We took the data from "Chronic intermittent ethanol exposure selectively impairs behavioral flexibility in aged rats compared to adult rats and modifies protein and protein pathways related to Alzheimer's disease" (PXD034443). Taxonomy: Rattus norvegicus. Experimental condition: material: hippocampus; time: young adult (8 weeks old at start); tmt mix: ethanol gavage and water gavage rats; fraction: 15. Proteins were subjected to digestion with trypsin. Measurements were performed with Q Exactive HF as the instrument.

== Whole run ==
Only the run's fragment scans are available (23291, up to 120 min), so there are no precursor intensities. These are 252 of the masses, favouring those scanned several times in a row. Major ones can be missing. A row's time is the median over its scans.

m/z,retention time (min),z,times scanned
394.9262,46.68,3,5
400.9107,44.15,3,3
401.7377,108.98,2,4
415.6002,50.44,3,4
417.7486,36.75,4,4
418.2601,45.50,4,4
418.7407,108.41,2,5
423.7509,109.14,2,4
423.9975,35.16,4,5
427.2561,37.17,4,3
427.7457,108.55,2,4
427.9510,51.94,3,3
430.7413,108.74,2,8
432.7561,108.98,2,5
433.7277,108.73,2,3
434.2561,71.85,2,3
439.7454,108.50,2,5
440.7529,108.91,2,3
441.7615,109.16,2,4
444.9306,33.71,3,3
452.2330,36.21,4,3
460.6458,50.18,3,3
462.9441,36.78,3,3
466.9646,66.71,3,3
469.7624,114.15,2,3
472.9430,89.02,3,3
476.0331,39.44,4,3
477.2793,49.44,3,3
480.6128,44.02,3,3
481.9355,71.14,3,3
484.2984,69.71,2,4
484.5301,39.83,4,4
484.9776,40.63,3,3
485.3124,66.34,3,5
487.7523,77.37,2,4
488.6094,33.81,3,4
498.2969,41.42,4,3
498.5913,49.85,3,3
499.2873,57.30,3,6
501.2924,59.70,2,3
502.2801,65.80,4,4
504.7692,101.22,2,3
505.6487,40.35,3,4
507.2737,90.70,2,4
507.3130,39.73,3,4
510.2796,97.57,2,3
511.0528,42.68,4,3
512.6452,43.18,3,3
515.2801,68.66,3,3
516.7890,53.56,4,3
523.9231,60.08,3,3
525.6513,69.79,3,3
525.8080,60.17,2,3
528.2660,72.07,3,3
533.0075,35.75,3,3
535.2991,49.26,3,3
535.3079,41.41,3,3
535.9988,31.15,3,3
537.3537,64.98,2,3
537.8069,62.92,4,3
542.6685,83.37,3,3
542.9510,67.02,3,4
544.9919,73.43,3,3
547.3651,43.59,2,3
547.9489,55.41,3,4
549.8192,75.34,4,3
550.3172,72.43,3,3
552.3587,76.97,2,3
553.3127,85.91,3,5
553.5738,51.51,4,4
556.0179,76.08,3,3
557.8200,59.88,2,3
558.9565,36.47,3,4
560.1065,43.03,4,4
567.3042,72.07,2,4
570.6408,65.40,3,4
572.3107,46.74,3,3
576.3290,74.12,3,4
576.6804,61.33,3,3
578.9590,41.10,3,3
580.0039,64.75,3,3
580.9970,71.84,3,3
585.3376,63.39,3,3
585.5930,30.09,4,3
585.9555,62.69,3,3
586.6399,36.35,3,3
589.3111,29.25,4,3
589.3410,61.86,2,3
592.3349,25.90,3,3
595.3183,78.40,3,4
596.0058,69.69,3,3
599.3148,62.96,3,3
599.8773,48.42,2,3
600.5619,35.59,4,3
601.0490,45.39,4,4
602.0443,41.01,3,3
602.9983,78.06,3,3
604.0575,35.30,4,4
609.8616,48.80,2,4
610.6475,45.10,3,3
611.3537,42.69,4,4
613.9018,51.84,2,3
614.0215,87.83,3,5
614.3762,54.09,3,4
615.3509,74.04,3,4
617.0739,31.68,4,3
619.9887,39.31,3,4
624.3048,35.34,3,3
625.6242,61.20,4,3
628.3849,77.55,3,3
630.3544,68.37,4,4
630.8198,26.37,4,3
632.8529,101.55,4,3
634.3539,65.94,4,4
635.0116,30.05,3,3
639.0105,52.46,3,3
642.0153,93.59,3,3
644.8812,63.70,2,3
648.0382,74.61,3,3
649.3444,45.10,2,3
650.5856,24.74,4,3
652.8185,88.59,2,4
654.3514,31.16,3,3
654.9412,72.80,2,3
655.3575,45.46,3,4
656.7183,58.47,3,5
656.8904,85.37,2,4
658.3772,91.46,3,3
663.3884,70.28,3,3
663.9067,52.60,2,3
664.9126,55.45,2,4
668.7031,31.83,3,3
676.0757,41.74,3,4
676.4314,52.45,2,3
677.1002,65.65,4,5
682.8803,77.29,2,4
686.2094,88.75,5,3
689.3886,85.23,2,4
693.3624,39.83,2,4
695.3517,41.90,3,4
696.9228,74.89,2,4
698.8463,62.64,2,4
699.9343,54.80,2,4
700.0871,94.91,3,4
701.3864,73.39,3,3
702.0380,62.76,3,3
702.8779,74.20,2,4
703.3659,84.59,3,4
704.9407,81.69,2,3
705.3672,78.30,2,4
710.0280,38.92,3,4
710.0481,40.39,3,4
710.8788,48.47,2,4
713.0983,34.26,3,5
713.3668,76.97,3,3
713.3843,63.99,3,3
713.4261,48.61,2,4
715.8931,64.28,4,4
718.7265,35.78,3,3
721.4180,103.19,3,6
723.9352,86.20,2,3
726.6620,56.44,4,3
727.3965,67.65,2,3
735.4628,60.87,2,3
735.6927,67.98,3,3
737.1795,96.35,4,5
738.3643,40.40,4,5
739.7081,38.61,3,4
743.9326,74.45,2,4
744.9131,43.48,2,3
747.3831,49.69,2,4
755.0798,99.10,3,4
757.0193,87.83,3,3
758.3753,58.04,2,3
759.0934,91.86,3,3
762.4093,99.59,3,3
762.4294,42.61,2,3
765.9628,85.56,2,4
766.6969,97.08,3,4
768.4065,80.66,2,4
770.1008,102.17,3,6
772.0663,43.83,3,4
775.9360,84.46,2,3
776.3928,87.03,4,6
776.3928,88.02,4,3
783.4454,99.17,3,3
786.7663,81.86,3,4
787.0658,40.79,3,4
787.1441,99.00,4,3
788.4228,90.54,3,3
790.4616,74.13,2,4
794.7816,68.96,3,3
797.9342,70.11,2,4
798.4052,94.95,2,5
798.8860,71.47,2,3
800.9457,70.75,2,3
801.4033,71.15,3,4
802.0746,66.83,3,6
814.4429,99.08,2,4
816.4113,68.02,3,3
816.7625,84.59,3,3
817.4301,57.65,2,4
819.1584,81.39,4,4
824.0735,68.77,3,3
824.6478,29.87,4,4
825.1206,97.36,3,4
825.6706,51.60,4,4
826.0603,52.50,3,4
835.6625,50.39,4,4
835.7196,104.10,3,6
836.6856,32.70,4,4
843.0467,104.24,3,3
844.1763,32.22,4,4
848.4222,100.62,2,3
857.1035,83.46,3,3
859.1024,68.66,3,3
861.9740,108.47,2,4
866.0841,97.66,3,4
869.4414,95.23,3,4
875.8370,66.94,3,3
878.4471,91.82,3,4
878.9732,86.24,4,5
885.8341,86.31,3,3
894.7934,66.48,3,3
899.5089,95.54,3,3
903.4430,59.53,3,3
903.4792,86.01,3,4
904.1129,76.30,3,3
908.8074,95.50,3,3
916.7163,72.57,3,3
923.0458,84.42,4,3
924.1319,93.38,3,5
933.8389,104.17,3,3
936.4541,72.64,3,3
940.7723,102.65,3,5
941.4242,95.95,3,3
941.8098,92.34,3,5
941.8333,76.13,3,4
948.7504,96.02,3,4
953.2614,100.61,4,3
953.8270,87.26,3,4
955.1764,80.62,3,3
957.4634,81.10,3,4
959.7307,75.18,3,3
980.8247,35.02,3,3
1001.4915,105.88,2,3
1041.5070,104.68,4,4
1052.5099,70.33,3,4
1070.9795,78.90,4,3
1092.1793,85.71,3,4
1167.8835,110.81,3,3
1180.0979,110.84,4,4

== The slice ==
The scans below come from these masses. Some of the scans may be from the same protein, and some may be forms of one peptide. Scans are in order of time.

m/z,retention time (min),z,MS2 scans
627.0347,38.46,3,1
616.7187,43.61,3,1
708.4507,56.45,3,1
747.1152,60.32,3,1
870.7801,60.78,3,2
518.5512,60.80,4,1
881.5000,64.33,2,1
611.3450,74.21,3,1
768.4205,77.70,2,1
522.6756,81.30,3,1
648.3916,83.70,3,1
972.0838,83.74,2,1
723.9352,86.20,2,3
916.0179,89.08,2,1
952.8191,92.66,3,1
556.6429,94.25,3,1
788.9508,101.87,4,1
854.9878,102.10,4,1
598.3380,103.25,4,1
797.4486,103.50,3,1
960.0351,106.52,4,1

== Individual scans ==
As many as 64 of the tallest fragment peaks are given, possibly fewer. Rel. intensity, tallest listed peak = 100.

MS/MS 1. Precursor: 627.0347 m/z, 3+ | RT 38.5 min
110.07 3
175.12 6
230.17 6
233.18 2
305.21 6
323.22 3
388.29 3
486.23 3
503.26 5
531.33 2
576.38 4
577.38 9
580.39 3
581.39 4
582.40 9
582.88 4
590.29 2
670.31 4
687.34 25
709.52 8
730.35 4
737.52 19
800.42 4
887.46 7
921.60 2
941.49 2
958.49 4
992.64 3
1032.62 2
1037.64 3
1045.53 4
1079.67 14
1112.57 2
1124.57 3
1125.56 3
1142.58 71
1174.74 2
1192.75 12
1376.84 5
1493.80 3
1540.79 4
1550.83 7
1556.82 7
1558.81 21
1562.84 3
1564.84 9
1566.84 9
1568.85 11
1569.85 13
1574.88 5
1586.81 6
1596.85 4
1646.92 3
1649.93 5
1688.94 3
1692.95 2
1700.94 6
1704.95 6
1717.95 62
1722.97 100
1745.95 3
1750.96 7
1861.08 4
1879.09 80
Annotation:
175.12	y1 +R
503.26	y5
590.29	y6 +S
687.34	y7 +P
800.42	y8 +L
887.46	y9 +S
958.49	y10 +A
1045.53	y11 +S
1142.58	y12 +P
737.52	b1 +(tmtpro)-K(tmtpro)
921.60	b3 +PS
992.64	b4 +A
1079.67	b5 +S
1192.75	b6 +L
1376.84	b8 +PS
486.23	y5-NH3
670.31	y7-NH3
1124.57	y12-H2O
1125.56	y12-NH3
531.33	b5-H2O++
1174.74	b6-H2O
709.52	a1
1879.09	precursor
305.21	tag ion
Putative peptide: (tmtpro)-K(tmtpro)PSASLPSPSGSR, 99%

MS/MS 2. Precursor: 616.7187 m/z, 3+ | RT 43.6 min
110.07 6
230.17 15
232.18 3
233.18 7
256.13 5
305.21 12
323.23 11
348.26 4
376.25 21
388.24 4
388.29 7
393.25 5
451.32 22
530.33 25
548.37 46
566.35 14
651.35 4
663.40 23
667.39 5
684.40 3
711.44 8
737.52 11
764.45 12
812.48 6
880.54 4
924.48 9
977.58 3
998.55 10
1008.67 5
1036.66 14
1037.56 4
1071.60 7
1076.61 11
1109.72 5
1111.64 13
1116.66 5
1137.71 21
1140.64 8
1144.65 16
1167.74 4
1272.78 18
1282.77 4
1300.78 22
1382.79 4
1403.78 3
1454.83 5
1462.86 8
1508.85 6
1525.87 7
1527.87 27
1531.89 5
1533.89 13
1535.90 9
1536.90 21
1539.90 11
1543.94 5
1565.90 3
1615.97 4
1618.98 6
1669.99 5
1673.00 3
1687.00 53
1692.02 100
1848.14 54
Annotation:
451.32	y1 +K(tmtpro)
548.37	y2 +P
711.44	y3 +Y
812.48	y4 +T
998.55	y6 +GE
1111.64	y7 +L
737.52	b1 +(tmtpro)-K(tmtpro)
1036.66	b4 +LGE
1137.71	b5 +T
1300.78	b6 +Y
1282.77	b6-H2O
1008.67	a4
1109.72	a5
1272.78	a6
1848.14	precursor
305.21	tag ion
Putative peptide: (tmtpro)-K(tmtpro)LGETYPK(tmtpro), 99%

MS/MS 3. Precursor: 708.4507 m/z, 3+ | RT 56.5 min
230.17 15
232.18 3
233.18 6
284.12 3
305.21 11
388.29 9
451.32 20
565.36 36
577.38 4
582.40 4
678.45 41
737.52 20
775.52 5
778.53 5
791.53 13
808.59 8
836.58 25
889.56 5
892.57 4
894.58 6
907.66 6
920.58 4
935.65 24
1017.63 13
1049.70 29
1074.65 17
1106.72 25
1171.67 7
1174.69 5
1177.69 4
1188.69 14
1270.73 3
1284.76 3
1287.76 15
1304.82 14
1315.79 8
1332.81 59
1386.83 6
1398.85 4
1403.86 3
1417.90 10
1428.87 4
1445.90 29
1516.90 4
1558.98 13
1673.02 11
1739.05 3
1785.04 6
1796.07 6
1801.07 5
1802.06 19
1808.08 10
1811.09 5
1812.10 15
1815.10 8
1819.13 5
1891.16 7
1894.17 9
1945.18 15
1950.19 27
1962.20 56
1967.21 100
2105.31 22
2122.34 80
Annotation:
451.32	y1 +K(tmtpro)
565.36	y2 +N
678.45	y3 +L
791.53	y4 +I
920.58	y5 +E
1017.63	y6 +P
1074.65	y7 +G
1188.69	y8 +N
1287.76	y9 +V
1386.83	y10 +V
737.52	b1 +(tmtpro)-K(tmtpro)
836.58	b2 +V
935.65	b3 +V
1049.70	b4 +N
1106.72	b5 +G
1332.81	b7 +PE
1445.90	b8 +I
1558.98	b9 +L
1673.02	b10 +N
1171.67	y8-NH3
1270.73	y9-NH3
1315.79	b7-NH3
1428.87	b8-NH3
808.59	a2
907.66	a3
1304.82	a7
1417.90	a8
284.12	int. GPE
305.21	tag ion
Putative peptide: (tmtpro)-K(tmtpro)VVNGPEILNK(tmtpro), 99%

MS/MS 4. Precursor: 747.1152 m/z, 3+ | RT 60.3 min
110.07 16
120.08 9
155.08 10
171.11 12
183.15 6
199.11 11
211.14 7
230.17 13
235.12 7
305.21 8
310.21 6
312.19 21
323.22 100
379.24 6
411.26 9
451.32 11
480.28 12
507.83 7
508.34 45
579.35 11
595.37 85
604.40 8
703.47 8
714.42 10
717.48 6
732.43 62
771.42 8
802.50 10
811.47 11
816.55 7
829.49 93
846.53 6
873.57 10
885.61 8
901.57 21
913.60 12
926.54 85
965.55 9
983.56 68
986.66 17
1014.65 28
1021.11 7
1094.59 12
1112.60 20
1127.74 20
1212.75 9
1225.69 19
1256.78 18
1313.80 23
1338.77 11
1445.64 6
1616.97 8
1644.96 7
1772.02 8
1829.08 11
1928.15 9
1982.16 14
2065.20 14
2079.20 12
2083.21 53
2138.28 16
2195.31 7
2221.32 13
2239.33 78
Annotation:
451.32	y1 +K(tmtpro)
508.34	y2 +G
595.37	y3 +S
732.43	y4 +H
829.49	y5 +P
926.54	y6 +P
983.56	y7 +G
1112.60	y8 +E
1225.69	y9 +L
1338.77	y10 +L
802.50	b5
901.57	b6 +V
1014.65	b7 +L
1127.74	b8 +L
1256.78	b9 +E
1313.80	b10 +G
1644.96	b13 +PPH
714.42	y4-H2O
811.47	y5-H2O
965.55	y7-H2O
1094.59	y8-H2O
873.57	a6
986.66	a7
1616.97	a13
2239.33	precursor
155.08	int. GP
183.15	int. PL-CO
211.14	int. PL
235.12	int. PH
310.21	int. PLV
110.07	Imm-H
305.21	tag ion
Putative peptide: (tmtpro)-TPLVSVLLEGPPHSGK(tmtpro), 95%

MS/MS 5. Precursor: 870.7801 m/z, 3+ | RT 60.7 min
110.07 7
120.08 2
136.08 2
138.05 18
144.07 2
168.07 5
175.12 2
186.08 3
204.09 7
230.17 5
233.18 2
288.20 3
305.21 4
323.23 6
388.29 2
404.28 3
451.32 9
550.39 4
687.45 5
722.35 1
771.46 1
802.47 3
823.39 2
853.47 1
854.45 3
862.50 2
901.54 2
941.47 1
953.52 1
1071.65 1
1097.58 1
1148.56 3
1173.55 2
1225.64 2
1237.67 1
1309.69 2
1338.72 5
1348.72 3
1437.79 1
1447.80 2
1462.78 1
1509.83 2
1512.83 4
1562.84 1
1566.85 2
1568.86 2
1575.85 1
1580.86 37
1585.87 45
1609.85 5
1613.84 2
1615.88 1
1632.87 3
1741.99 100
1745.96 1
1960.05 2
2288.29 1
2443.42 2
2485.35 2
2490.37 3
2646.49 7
Annotation:
175.12	y1 +R
288.20	y2 +I
854.45	y7
953.52	y8 +V
1237.67	y11 +NGI
1462.78	y13 +PQ
722.35	b3 +(tmtpro)-QC(cam)E
823.39	b4 +T
1148.56	b7 +PLD
110.07	Imm-H
305.21	tag ion
Putative peptide: (tmtpro)-QC(cam)ETPLDPQNGIVHVNTDIR, 90%

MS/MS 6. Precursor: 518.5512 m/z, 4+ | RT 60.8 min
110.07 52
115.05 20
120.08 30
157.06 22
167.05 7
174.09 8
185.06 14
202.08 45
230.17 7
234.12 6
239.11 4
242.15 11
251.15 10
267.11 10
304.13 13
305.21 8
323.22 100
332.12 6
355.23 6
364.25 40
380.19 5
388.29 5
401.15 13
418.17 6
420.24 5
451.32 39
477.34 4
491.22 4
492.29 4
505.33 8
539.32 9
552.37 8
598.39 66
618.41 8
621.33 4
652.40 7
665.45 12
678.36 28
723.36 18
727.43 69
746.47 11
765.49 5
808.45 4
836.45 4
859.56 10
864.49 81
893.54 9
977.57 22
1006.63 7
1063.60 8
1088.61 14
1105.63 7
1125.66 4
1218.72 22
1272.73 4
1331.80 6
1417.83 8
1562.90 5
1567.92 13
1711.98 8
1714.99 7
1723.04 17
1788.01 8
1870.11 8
Annotation:
451.32	y1 +K(tmtpro)
598.39	y2 +F
727.43	y3 +E
864.49	y4 +H
977.57	y5 +L
1105.63	y6 +Q
1218.72	y7 +L
1331.80	y8 +I
1088.61	y6-NH3
723.36	b4-NH3
836.45	b5-NH3
364.25	a1
239.11	int. HE-CO
242.15	int. LQ
251.15	int. LH
267.11	int. HE
355.23	int. ILQ
380.19	int. LHE
492.29	int. LQLH
110.07	Imm-H
120.08	Imm-F
305.21	tag ion
Putative peptide: (tmtpro)-SNFSILQLHEFK(tmtpro), 98%

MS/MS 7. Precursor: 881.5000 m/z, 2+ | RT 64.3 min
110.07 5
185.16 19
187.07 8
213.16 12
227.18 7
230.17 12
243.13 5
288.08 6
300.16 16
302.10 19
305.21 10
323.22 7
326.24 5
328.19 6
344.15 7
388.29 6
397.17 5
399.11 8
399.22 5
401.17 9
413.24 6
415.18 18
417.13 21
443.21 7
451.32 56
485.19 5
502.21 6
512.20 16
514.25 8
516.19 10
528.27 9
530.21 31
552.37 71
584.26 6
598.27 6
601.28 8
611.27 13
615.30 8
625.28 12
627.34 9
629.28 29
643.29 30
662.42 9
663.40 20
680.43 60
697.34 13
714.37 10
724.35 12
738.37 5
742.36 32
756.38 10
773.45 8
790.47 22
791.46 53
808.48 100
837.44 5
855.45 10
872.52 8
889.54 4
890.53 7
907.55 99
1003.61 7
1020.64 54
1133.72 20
Annotation:
451.32	y1 +K(tmtpro)
552.37	y2 +T
680.43	y3 +Q
808.48	y4 +Q
907.55	y5 +V
1020.64	y6 +L
1133.72	y7 +L
213.16	b2 +VL
328.19	b3 +D
443.21	b4 +D
629.28	b6 +GE
742.36	b7 +L
855.45	b8 +L
662.42	y3-H2O
663.40	y3-NH3
790.47	y4-H2O
791.46	y4-NH3
889.54	y5-H2O
890.53	y5-NH3
1003.61	y6-NH3
611.27	b6-H2O
724.35	b7-H2O
837.44	b8-H2O
185.16	a2
601.28	a6
714.37	a7
187.07	int. GE
227.18	int. LL
243.13	int. EL
288.08	int. DDG
300.16	int. GEL
302.10	int. DGE
326.24	int. LLV
344.15	int. LDD
401.17	int. LDDG
413.24	int. GELL
415.18	int. DGEL
417.13	int. DDGE
305.21	tag ion
Putative peptide: VLDDGELLVQQTK(tmtpro), 99%

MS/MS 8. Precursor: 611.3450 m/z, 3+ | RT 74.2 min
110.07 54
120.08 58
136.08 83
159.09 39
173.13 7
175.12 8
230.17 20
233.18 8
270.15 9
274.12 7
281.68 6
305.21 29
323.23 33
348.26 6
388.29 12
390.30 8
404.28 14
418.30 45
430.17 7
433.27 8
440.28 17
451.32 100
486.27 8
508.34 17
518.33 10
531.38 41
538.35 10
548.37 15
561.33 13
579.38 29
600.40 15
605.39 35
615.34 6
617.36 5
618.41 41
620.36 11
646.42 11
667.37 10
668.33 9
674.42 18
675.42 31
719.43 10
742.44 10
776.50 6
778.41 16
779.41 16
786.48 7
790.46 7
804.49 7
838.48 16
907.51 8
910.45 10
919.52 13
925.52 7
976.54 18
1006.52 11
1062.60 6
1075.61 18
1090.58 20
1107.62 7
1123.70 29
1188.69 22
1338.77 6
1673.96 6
Annotation:
451.32	y1 +K(tmtpro)
579.38	y2 +Q
742.44	y3 +Y
418.30	b1 +(tmtpro)-L
531.38	b2 +I
618.41	b3 +S
804.49	b4 +W
919.52	b5 +N(deam)
976.54	b6 +G
1090.58	b7 +N
281.68	y2-NH3++
600.40	b3-H2O
786.48	b4-H2O
390.30	a1
776.50	a4
1062.60	a7
274.12	int. SW
136.08	Imm-Y
159.09	Imm-W
305.21	tag ion
Putative peptide: (tmtpro)-LISWN(deam)GNYQK(tmtpro), 99%

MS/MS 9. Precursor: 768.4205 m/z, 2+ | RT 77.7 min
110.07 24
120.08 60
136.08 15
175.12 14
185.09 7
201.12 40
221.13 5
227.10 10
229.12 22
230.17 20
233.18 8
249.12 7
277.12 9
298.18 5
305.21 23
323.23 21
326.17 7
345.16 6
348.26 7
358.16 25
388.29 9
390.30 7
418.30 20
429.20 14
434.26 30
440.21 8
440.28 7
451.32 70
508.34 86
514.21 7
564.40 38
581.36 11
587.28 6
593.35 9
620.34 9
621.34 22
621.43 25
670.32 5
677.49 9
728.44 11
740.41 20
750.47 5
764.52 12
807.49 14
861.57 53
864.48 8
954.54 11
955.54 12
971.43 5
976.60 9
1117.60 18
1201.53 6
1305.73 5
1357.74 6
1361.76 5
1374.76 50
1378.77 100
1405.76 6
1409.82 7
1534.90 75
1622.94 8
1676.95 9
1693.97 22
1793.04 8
Annotation:
451.32	y1 +K(tmtpro)
564.40	y2 +L
677.49	y3 +I
764.52	y4 +S
861.57	y5 +P
976.60	y6 +D
229.12	b2 +DI
358.16	b3 +E
429.20	b4 +A
201.12	a2
298.18	int. PSI
305.21	tag ion
Putative peptide: DIEAMDPSILK(tmtpro), 99%

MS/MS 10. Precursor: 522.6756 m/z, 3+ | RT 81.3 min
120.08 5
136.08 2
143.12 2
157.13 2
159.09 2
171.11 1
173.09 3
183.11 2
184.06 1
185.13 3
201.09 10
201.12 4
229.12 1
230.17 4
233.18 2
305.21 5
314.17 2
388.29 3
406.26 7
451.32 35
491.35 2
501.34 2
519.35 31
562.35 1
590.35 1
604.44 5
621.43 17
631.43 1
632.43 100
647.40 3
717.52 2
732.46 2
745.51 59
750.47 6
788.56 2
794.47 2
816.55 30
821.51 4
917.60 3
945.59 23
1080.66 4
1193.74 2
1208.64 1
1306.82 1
Annotation:
451.32	y1 +K(tmtpro)
621.43	y3 +VA
750.47	y4 +E
821.51	y5 +A
406.26	b1 +(tmtpro)-T
519.35	b2 +L
632.43	b3 +L
745.51	b4 +L
816.55	b5 +A
945.59	b6 +E
732.46	y4-H2O
501.34	b2-H2O
491.35	a2
604.44	a3
717.52	a4
788.56	a5
917.60	a6
143.12	int. VA-CO
157.13	int. LA-CO
171.11	int. VA
173.09	int. AE-CO
185.13	int. LA
201.09	int. AE
201.12	int. EV-CO
229.12	int. EV
314.17	int. LAE
305.21	tag ion
Putative peptide: (tmtpro)-TLLLAEVAK(tmtpro), 99%

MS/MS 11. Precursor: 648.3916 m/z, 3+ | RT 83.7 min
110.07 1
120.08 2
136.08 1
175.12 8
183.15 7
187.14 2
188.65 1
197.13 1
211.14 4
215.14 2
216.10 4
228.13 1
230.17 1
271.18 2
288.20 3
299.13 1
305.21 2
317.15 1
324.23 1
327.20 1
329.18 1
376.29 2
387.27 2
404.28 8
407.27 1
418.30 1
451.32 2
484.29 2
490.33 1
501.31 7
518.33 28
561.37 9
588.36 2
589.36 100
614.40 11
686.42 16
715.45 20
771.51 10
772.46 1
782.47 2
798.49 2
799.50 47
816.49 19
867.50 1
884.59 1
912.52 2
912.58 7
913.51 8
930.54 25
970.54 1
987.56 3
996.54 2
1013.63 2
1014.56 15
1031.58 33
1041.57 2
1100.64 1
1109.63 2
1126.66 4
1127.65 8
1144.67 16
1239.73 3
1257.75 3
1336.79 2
Annotation:
175.12	y1 +R
288.20	y2 +I
387.27	y3 +V
501.31	y4 +N
614.40	y5 +L
715.45	y6 +T
816.49	y7 +T
930.54	y8 +N
1031.58	y9 +T
1144.67	y10 +L
1257.75	y11 +I
404.28	b1 +(tmtpro)-V
518.33	b2 +N
589.36	b3 +A
686.42	b4 +P
799.50	b5 +I
912.58	b6 +L
1013.63	b7 +T
271.18	y2-NH3
484.29	y4-NH3
798.49	y7-H2O
912.52	y8-H2O
913.51	y8-NH3
1014.56	y9-NH3
1126.66	y10-H2O
1127.65	y10-NH3
1239.73	y11-H2O
1336.79	y12-H2O
782.47	b5-NH3
376.29	a1
490.33	a2
561.37	a3
771.51	a5
884.59	a6
183.15	int. PI-CO
187.14	int. LT-CO
197.13	int. LT-H2O
211.14	int. PI
215.14	int. LT
216.10	int. TN
228.13	int. LN
299.13	int. TNT-H2O
317.15	int. TNT
324.23	int. PIL
327.20	int. LNV
329.18	int. LTN
305.21	tag ion
Putative peptide: (tmtpro)-VNAPILTNTTLNVIR, 99%

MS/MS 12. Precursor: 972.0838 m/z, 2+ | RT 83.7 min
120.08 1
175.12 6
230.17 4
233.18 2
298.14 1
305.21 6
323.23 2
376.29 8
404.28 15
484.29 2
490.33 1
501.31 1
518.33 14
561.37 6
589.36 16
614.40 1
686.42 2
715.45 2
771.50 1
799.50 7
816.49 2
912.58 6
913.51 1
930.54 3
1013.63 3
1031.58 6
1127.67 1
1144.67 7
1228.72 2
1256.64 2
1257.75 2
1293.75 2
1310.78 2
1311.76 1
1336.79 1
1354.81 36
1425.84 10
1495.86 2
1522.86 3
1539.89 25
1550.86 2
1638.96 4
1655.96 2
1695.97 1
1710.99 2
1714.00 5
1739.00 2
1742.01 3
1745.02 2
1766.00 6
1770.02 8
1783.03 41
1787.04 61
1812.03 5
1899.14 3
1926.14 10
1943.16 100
The same neutral mass as scan 11, at another charge and at about the same time. Shared peaks include that scan's y4, y5, y6, y7, y8, y9, y10 and y11.
Annotation:
175.12	y1 +R
501.31	y4 +NVI
614.40	y5 +L
715.45	y6 +T
816.49	y7 +T
930.54	y8 +N
1031.58	y9 +T
1144.67	y10 +L
1257.75	y11 +I
1354.81	y12 +P
1425.84	y13 +A
1539.89	y14 +N
404.28	b1 +(tmtpro)-V
518.33	b2 +N
589.36	b3 +A
686.42	b4 +P
799.50	b5 +I
912.58	b6 +L
1013.63	b7 +T
1127.67	b8 +N
1228.72	b9 +T
1655.96	b13
484.29	y4-NH3
913.51	y8-NH3
1336.79	y12-H2O
1522.86	y14-NH3
1311.76	b10-H2O
376.29	a1
490.33	a2
561.37	a3
771.50	a5
1943.16	precursor
305.21	tag ion
Putative peptide: (tmtpro)-VNAPILTNTTLNVIR, 99%

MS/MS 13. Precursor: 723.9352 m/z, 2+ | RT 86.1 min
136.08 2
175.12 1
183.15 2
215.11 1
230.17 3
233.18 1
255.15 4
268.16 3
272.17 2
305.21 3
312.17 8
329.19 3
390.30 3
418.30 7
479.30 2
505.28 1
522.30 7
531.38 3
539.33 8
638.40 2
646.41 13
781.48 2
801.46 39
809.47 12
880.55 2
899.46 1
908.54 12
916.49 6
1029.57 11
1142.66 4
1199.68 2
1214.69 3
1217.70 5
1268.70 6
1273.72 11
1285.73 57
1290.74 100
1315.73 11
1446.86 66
Annotation:
175.12	y1 +R
272.17	y2 +P
329.19	y3 +G
539.33	y5 +PI
638.40	y6 +V
801.46	y7 +Y
916.49	y8 +D
1029.57	y9 +L
418.30	b1 +(tmtpro)-L
531.38	b2 +L
646.41	b3 +D
809.47	b4 +Y
908.54	b5 +V
255.15	y2-NH3
312.17	y3-NH3
522.30	y5-NH3
899.46	y8-NH3
390.30	a1
781.48	a4
880.55	a5
1446.86	precursor
136.08	Imm-Y
305.21	tag ion
Putative peptide: (tmtpro)-LLDYVPIGPR, 99%

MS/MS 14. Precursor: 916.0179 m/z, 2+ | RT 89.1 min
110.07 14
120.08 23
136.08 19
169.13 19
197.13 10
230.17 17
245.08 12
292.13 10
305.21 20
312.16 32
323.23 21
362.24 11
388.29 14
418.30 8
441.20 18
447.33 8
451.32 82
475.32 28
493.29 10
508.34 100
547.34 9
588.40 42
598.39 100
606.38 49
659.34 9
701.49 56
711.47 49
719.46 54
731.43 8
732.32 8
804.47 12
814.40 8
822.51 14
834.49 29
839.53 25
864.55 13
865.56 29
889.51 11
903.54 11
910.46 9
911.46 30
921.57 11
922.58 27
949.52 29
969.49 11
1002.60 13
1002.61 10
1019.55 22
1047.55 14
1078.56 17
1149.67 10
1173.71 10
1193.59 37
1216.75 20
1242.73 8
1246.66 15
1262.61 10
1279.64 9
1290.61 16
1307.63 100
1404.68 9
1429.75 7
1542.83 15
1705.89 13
Annotation:
451.32	y1 +K(tmtpro)
508.34	y2 +G
659.34	y3 +C(triox)
910.46	y6 +PPG
362.24	b1 +(tmtpro)-G
475.32	b2 +I
588.40	b3 +L
701.49	b4 +L
864.55	b5 +Y
921.57	b6 +G
447.33	a2
136.08	Imm-Y
305.21	tag ion
Putative peptide: (tmtpro)-GILLYGPPGC(triox)GK(tmtpro), 90%

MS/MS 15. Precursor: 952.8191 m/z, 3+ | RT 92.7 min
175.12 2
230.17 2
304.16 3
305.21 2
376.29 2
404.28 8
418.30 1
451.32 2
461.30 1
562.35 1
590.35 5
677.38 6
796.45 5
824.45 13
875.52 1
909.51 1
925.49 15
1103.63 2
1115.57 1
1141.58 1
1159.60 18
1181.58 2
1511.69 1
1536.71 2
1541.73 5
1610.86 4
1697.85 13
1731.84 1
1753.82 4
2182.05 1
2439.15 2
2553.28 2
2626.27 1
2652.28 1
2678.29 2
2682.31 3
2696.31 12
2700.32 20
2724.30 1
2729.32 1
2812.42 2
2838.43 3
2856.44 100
Annotation:
175.12	y1 +R
304.16	y2 +E
1159.60	y11
1753.82	y17
2182.05	y21
2439.15	y23 +QE
418.30	b1 +(tmtpro)-I
875.52	b5
1103.63	b7 +ID
1697.85	b13
2553.28	b22
2682.31	b23 +E
1141.58	y11-H2O
2856.44	precursor
305.21	tag ion
Putative peptide: (tmtpro)-IQESLIDLEGSADPTATLTAAEER, carrying a sodium ion in place of a proton (+21.982 Da) at an undetermined site, 40%

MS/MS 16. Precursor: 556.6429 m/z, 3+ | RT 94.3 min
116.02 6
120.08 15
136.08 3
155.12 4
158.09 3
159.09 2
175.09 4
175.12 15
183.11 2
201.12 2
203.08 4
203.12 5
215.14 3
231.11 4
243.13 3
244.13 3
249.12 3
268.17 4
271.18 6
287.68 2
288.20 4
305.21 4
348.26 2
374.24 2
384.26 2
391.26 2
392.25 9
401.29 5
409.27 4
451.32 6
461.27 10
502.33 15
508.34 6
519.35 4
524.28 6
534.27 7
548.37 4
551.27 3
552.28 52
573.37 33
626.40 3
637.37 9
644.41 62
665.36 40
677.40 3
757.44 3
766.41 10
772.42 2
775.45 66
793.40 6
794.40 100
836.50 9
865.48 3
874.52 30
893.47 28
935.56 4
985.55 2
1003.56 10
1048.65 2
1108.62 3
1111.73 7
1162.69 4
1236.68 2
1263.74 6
Annotation:
175.12	y1 +R
288.20	y2 +L
401.29	y3 +L
502.33	y4 +T
573.37	y5 +A
644.41	y6 +A
775.45	y7 +M
874.52	y8 +V
1003.56	y9 +E
392.25	b1 +(tmtpro)-S
552.28	b2 +C(cam)
665.36	b3 +L
794.40	b4 +E
893.47	b5 +V
158.09	y1-NH3
271.18	y2-NH3
384.26	y3-NH3
626.40	y6-H2O
757.44	y7-H2O
985.55	y9-H2O
534.27	b2-H2O
524.28	a2
637.37	a3
766.41	a4
865.48	a5
175.09	int. MA-CO
203.08	int. MA
215.14	int. TL
243.13	int. LE
244.13	int. AAT
305.21	tag ion
Putative peptide: (tmtpro)-SC(cam)LEVMAATLLR, 99%

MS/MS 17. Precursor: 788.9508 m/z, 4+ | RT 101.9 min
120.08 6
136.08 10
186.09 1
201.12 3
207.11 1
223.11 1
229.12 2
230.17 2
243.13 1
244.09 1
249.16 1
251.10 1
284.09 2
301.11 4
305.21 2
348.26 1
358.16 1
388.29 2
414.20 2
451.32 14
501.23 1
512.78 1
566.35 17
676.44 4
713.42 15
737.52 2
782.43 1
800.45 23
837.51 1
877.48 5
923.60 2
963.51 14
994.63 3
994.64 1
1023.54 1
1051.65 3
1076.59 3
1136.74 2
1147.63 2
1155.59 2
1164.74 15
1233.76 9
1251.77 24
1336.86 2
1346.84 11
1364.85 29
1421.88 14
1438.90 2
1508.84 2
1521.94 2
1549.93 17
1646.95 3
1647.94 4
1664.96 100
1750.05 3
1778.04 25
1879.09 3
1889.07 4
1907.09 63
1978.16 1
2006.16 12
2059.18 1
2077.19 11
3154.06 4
Annotation:
451.32	y1 +K(tmtpro)
566.35	y2 +D
713.42	y3 +F
800.45	y4 +S
963.51	y5 +Y
1076.59	y6 +L
1147.63	y7 +A
737.52	b1 +(tmtpro)-K(tmtpro)
923.60	b2 +W
994.63	b3 +A
1051.65	b4 +G
1164.74	b5 +L
1251.77	b6 +S
1364.85	b7 +I
1421.88	b8 +G
1549.93	b9 +Q
1664.96	b10 +D
1778.04	b11 +I
1907.09	b12 +E
2006.16	b13 +V
2077.19	b14 +A
782.43	y4-H2O
1233.76	b6-H2O
1346.84	b7-H2O
1646.95	b10-H2O
1647.94	b10-NH3
1889.07	b12-H2O
2059.18	b14-H2O
1136.74	a5
1336.86	a7
1521.94	a9
1750.05	a11
1879.09	a12
1978.16	a13
186.09	int. GQ
201.12	int. LS
223.11	int. YS-CO
229.12	int. DI
243.13	int. IE
244.09	int. QD
251.10	int. YS
301.11	int. GQD
358.16	int. DIE
414.20	int. IGQD
120.08	Imm-F
136.08	Imm-Y
305.21	tag ion
Putative peptide: (tmtpro)-K(tmtpro)WAGLSIGQDIEVALYSFDK(tmtpro), 99%

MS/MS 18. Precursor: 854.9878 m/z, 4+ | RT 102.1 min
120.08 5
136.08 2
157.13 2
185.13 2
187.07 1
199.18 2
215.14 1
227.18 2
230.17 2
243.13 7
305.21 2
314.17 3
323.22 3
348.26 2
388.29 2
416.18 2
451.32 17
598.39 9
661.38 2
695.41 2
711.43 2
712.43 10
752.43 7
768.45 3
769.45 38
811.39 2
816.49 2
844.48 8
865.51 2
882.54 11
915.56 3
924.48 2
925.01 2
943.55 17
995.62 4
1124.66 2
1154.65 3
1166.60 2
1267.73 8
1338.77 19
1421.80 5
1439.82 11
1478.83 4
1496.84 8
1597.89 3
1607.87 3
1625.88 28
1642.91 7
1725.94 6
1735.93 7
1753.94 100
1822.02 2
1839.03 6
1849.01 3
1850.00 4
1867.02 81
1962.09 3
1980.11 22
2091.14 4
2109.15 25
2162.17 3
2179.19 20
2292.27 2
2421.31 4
Annotation:
451.32	y1 +K(tmtpro)
598.39	y2 +F
712.43	y3 +N
769.45	y4 +G
882.54	y5 +L
995.62	y6 +L
1124.66	y7 +E
844.48	b5
943.55	b6 +V
1154.65	b8 +PN
1267.73	b9 +I
1338.77	b10 +A
1439.82	b11 +T
1496.84	b12 +G
1625.88	b13 +E
1753.94	b14 +Q
1867.02	b15 +L
1980.11	b16 +L
2109.15	b17 +E
695.41	y3-NH3
752.43	y4-NH3
865.51	y5-NH3
661.38	b10-NH3++
1421.80	b11-H2O
1478.83	b12-H2O
1607.87	b13-H2O
1735.93	b14-H2O
1849.01	b15-H2O
1850.00	b15-NH3
925.01	b15-H2O++
1962.09	b16-H2O
2091.14	b17-H2O
2162.17	b18-H2O
816.49	a5
915.56	a6
1597.89	a13
1725.94	a14
1839.03	a15
157.13	int. IA-CO
185.13	int. IA
187.07	int. GE
199.18	int. LL-CO
215.14	int. TI
227.18	int. LL
243.13	int. LE
314.17	int. LEA
416.18	int. TGEQ
120.08	Imm-F
305.21	tag ion
Putative peptide: (tmtpro)-STTIHVPNIATGEQLLEALELLGNFK(tmtpro), 99%

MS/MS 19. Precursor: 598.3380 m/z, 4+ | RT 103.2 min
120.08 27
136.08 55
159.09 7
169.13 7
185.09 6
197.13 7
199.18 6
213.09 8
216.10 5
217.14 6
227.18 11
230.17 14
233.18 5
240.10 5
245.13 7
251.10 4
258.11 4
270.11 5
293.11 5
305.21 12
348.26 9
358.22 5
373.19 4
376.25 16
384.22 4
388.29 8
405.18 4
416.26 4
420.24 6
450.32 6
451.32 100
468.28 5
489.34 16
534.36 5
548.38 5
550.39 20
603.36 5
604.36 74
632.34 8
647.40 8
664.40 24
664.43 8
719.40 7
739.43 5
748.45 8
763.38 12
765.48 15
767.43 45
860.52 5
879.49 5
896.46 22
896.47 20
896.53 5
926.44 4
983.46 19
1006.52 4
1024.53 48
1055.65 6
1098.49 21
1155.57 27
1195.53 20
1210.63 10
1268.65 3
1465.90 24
Annotation:
451.32	y1 +K(tmtpro)
550.39	y2 +V
664.43	y3 +N
765.48	y4 +T
896.53	y5 +M
376.25	b1 +(tmtpro)-A
489.34	b2 +I
604.36	b3 +D
767.43	b4 +Y
896.47	b5 +E
1024.53	b6 +Q
1155.57	b7 +M
1268.65	b8 +L
647.40	y3-NH3
748.45	y4-NH3
879.49	y5-NH3
739.43	y10-NH3++
1006.52	b6-H2O
348.26	a1
199.18	int. LL-CO
216.10	int. TN
217.14	int. ML-CO
227.18	int. LL
240.10	int. EQ-H2O
245.13	int. ML
258.11	int. EQ
293.11	int. YE
358.22	int. MLL
373.19	int. QML
136.08	Imm-Y
305.21	tag ion
Putative peptide: (tmtpro)-AIDYEQMLLLMTNVK(tmtpro), 99%

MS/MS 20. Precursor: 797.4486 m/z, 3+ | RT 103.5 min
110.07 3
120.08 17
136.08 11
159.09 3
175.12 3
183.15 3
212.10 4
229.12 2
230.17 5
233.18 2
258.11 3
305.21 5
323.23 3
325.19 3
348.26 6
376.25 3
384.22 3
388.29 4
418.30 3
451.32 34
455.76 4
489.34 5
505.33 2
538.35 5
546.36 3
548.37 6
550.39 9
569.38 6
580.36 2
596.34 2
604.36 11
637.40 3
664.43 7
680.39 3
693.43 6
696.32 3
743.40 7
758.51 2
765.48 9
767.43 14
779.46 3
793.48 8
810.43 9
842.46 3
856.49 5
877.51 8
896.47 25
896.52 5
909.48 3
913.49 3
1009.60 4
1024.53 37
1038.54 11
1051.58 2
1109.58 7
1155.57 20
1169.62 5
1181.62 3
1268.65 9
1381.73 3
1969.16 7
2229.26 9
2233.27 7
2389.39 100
The same neutral mass as scan 19, in a different charge state and at about the same time. Recurring here: scan 19's b6, b7, b8, y1, y2, y3, y4 and y5.
Annotation:
451.32	y1 +K(tmtpro)
550.39	y2 +V
664.43	y3 +N
765.48	y4 +T
896.52	y5 +M
1009.60	y6 +L
376.25	b1 +(tmtpro)-A
489.34	b2 +I
604.36	b3 +D
767.43	b4 +Y
896.47	b5 +E
1024.53	b6 +Q
1155.57	b7 +M
1268.65	b8 +L
1381.73	b9 +L
348.26	a1
229.12	int. ID
258.11	int. EQ
136.08	Imm-Y
305.21	tag ion
Putative peptide: (tmtpro)-AIDYEQMLLLMTNVK(tmtpro), 99%

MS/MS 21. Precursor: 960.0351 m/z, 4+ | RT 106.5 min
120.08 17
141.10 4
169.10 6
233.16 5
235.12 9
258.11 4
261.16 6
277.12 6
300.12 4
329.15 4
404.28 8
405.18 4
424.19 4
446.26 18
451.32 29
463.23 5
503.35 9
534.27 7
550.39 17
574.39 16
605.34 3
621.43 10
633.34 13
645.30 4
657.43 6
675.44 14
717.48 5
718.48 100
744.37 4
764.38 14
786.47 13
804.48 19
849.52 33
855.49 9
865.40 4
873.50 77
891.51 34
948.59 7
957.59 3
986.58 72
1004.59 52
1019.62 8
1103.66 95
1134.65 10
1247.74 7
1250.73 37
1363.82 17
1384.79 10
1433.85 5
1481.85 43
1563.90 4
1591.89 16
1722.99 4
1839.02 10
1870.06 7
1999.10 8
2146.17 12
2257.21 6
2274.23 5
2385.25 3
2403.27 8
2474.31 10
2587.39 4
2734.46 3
Annotation:
451.32	y1 +K(tmtpro)
550.39	y2 +V
621.43	y3 +A
718.48	y4 +P
849.52	y5 +M
948.59	y6 +V
1019.62	y7 +A
1134.65	y8 +D
1247.74	y9 +L
1384.79	y10 +H
1481.85	y11 +P
1722.99	y13 +LQ
1870.06	y14 +F
1999.10	y15 +E
2146.17	y16 +F
2274.23	y17 +Q
2403.27	y18 +E
2474.31	y19 +A
2587.39	y20 +L
2734.46	y21 +F
404.28	b1 +(tmtpro)-V
503.35	b2 +V
574.39	b3 +A
675.44	b4 +T
804.48	b5 +E
891.51	b6 +S
1004.59	b7 +L
1103.66	b8 +V
1250.73	b9 +F
1363.82	b10 +L
1563.90	b12 +AE
1839.02	b14 +QF
1591.89	y12-H2O
2257.21	y17-NH3
2385.25	y18-H2O
657.43	b4-H2O
786.47	b5-H2O
873.50	b6-H2O
986.58	b7-H2O
141.10	int. PA-CO
169.10	int. PA
233.16	int. FL-CO
235.12	int. PH
258.11	int. EQ
261.16	int. FL
277.12	int. FE
329.15	int. AEQ
405.18	int. EQF
424.19	int. FEF
463.23	int. PHLD
534.27	int. PHLDA
633.34	int. PHLDAV
120.08	Imm-F
Putative peptide: (tmtpro)-VVATESLVFLAEQFEFLQPHLDAVMPAVK(tmtpro), 99%

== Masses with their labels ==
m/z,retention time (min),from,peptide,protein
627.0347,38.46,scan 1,(tmtpro)-K(tmtpro)PSASLPSPSGSR,Eml1
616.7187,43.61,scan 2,(tmtpro)-K(tmtpro)LGETYPK(tmtpro),Rnpep
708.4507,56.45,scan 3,(tmtpro)-K(tmtpro)VVNGPEILNK(tmtpro),Nsf
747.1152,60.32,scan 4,(tmtpro)-TPLVSVLLEGPPHSGK(tmtpro),Nsf
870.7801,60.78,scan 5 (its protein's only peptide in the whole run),(tmtpro)-QC(cam)ETPLDPQNGIVHVNTDIR,Cr1l (rests on one peptide)
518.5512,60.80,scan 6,(tmtpro)-SNFSILQLHEFK(tmtpro),Vps50
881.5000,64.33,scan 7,VLDDGELLVQQTK(tmtpro),Nsf
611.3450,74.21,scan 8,(tmtpro)-LISWN(deam)GNYQK(tmtpro),Eml1
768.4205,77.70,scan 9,DIEAMDPSILK(tmtpro),Nsf
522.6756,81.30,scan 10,(tmtpro)-TLLLAEVAK(tmtpro),Nwd2
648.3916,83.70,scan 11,(tmtpro)-VNAPILTNTTLNVIR,Vps50
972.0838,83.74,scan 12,(tmtpro)-VNAPILTNTTLNVIR,Vps50
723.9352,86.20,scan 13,(tmtpro)-LLDYVPIGPR,Nsf
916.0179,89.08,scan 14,(tmtpro)-GILLYGPPGC(triox)GK(tmtpro),Nsf
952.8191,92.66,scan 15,"(tmtpro)-IQESLIDLEGSADPTATLTAAEER, carrying a sodium ion in place of a proton (+21.982 Da) at an undetermined site (only a guess)","Vps50, if the peptide is right"
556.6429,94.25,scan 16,(tmtpro)-SC(cam)LEVMAATLLR,Rnpep
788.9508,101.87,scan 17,(tmtpro)-K(tmtpro)WAGLSIGQDIEVALYSFDK(tmtpro),Nsf
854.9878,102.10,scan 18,(tmtpro)-STTIHVPNIATGEQLLEALELLGNFK(tmtpro),Nsf
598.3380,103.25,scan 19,(tmtpro)-AIDYEQMLLLMTNVK(tmtpro),Vps50
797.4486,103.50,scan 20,(tmtpro)-AIDYEQMLLLMTNVK(tmtpro),Vps50
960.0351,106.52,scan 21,(tmtpro)-VVATESLVFLAEQFEFLQPHLDAVMPAVK(tmtpro),Vps50

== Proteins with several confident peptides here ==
- Scans 1 and 8: 2 peptides of Echinoderm microtubule-associated protein-like 1 (Eml1, Q4V8C3). These scans cover residues 106-118 and 483-492 of its 814 residues.
- Scans 2 and 16: 2 peptides of Aminopeptidase B (Rnpep, O09175). These scans cover residues 84-95 and 555-562 of its 650 residues.
- Scans 3, 4, 7, 9, 13, 14, 17 and 18: 8 peptides of Vesicle-fusing ATPase (Nsf, Q9QUL6). These scans cover residues 68-87, 151-161, 255-266, 283-293, 517-529, 534-549, 608-617 and 662-687 of its 744 residues.
- Scans 6, 11, 12, 19, 20 and 21: 4 peptides of Syndetin (Vps50, F1LSG8). These scans cover residues 476-487, 602-616, 730-758 and 788-802 of its 964 residues. Scan 15 may belong here too.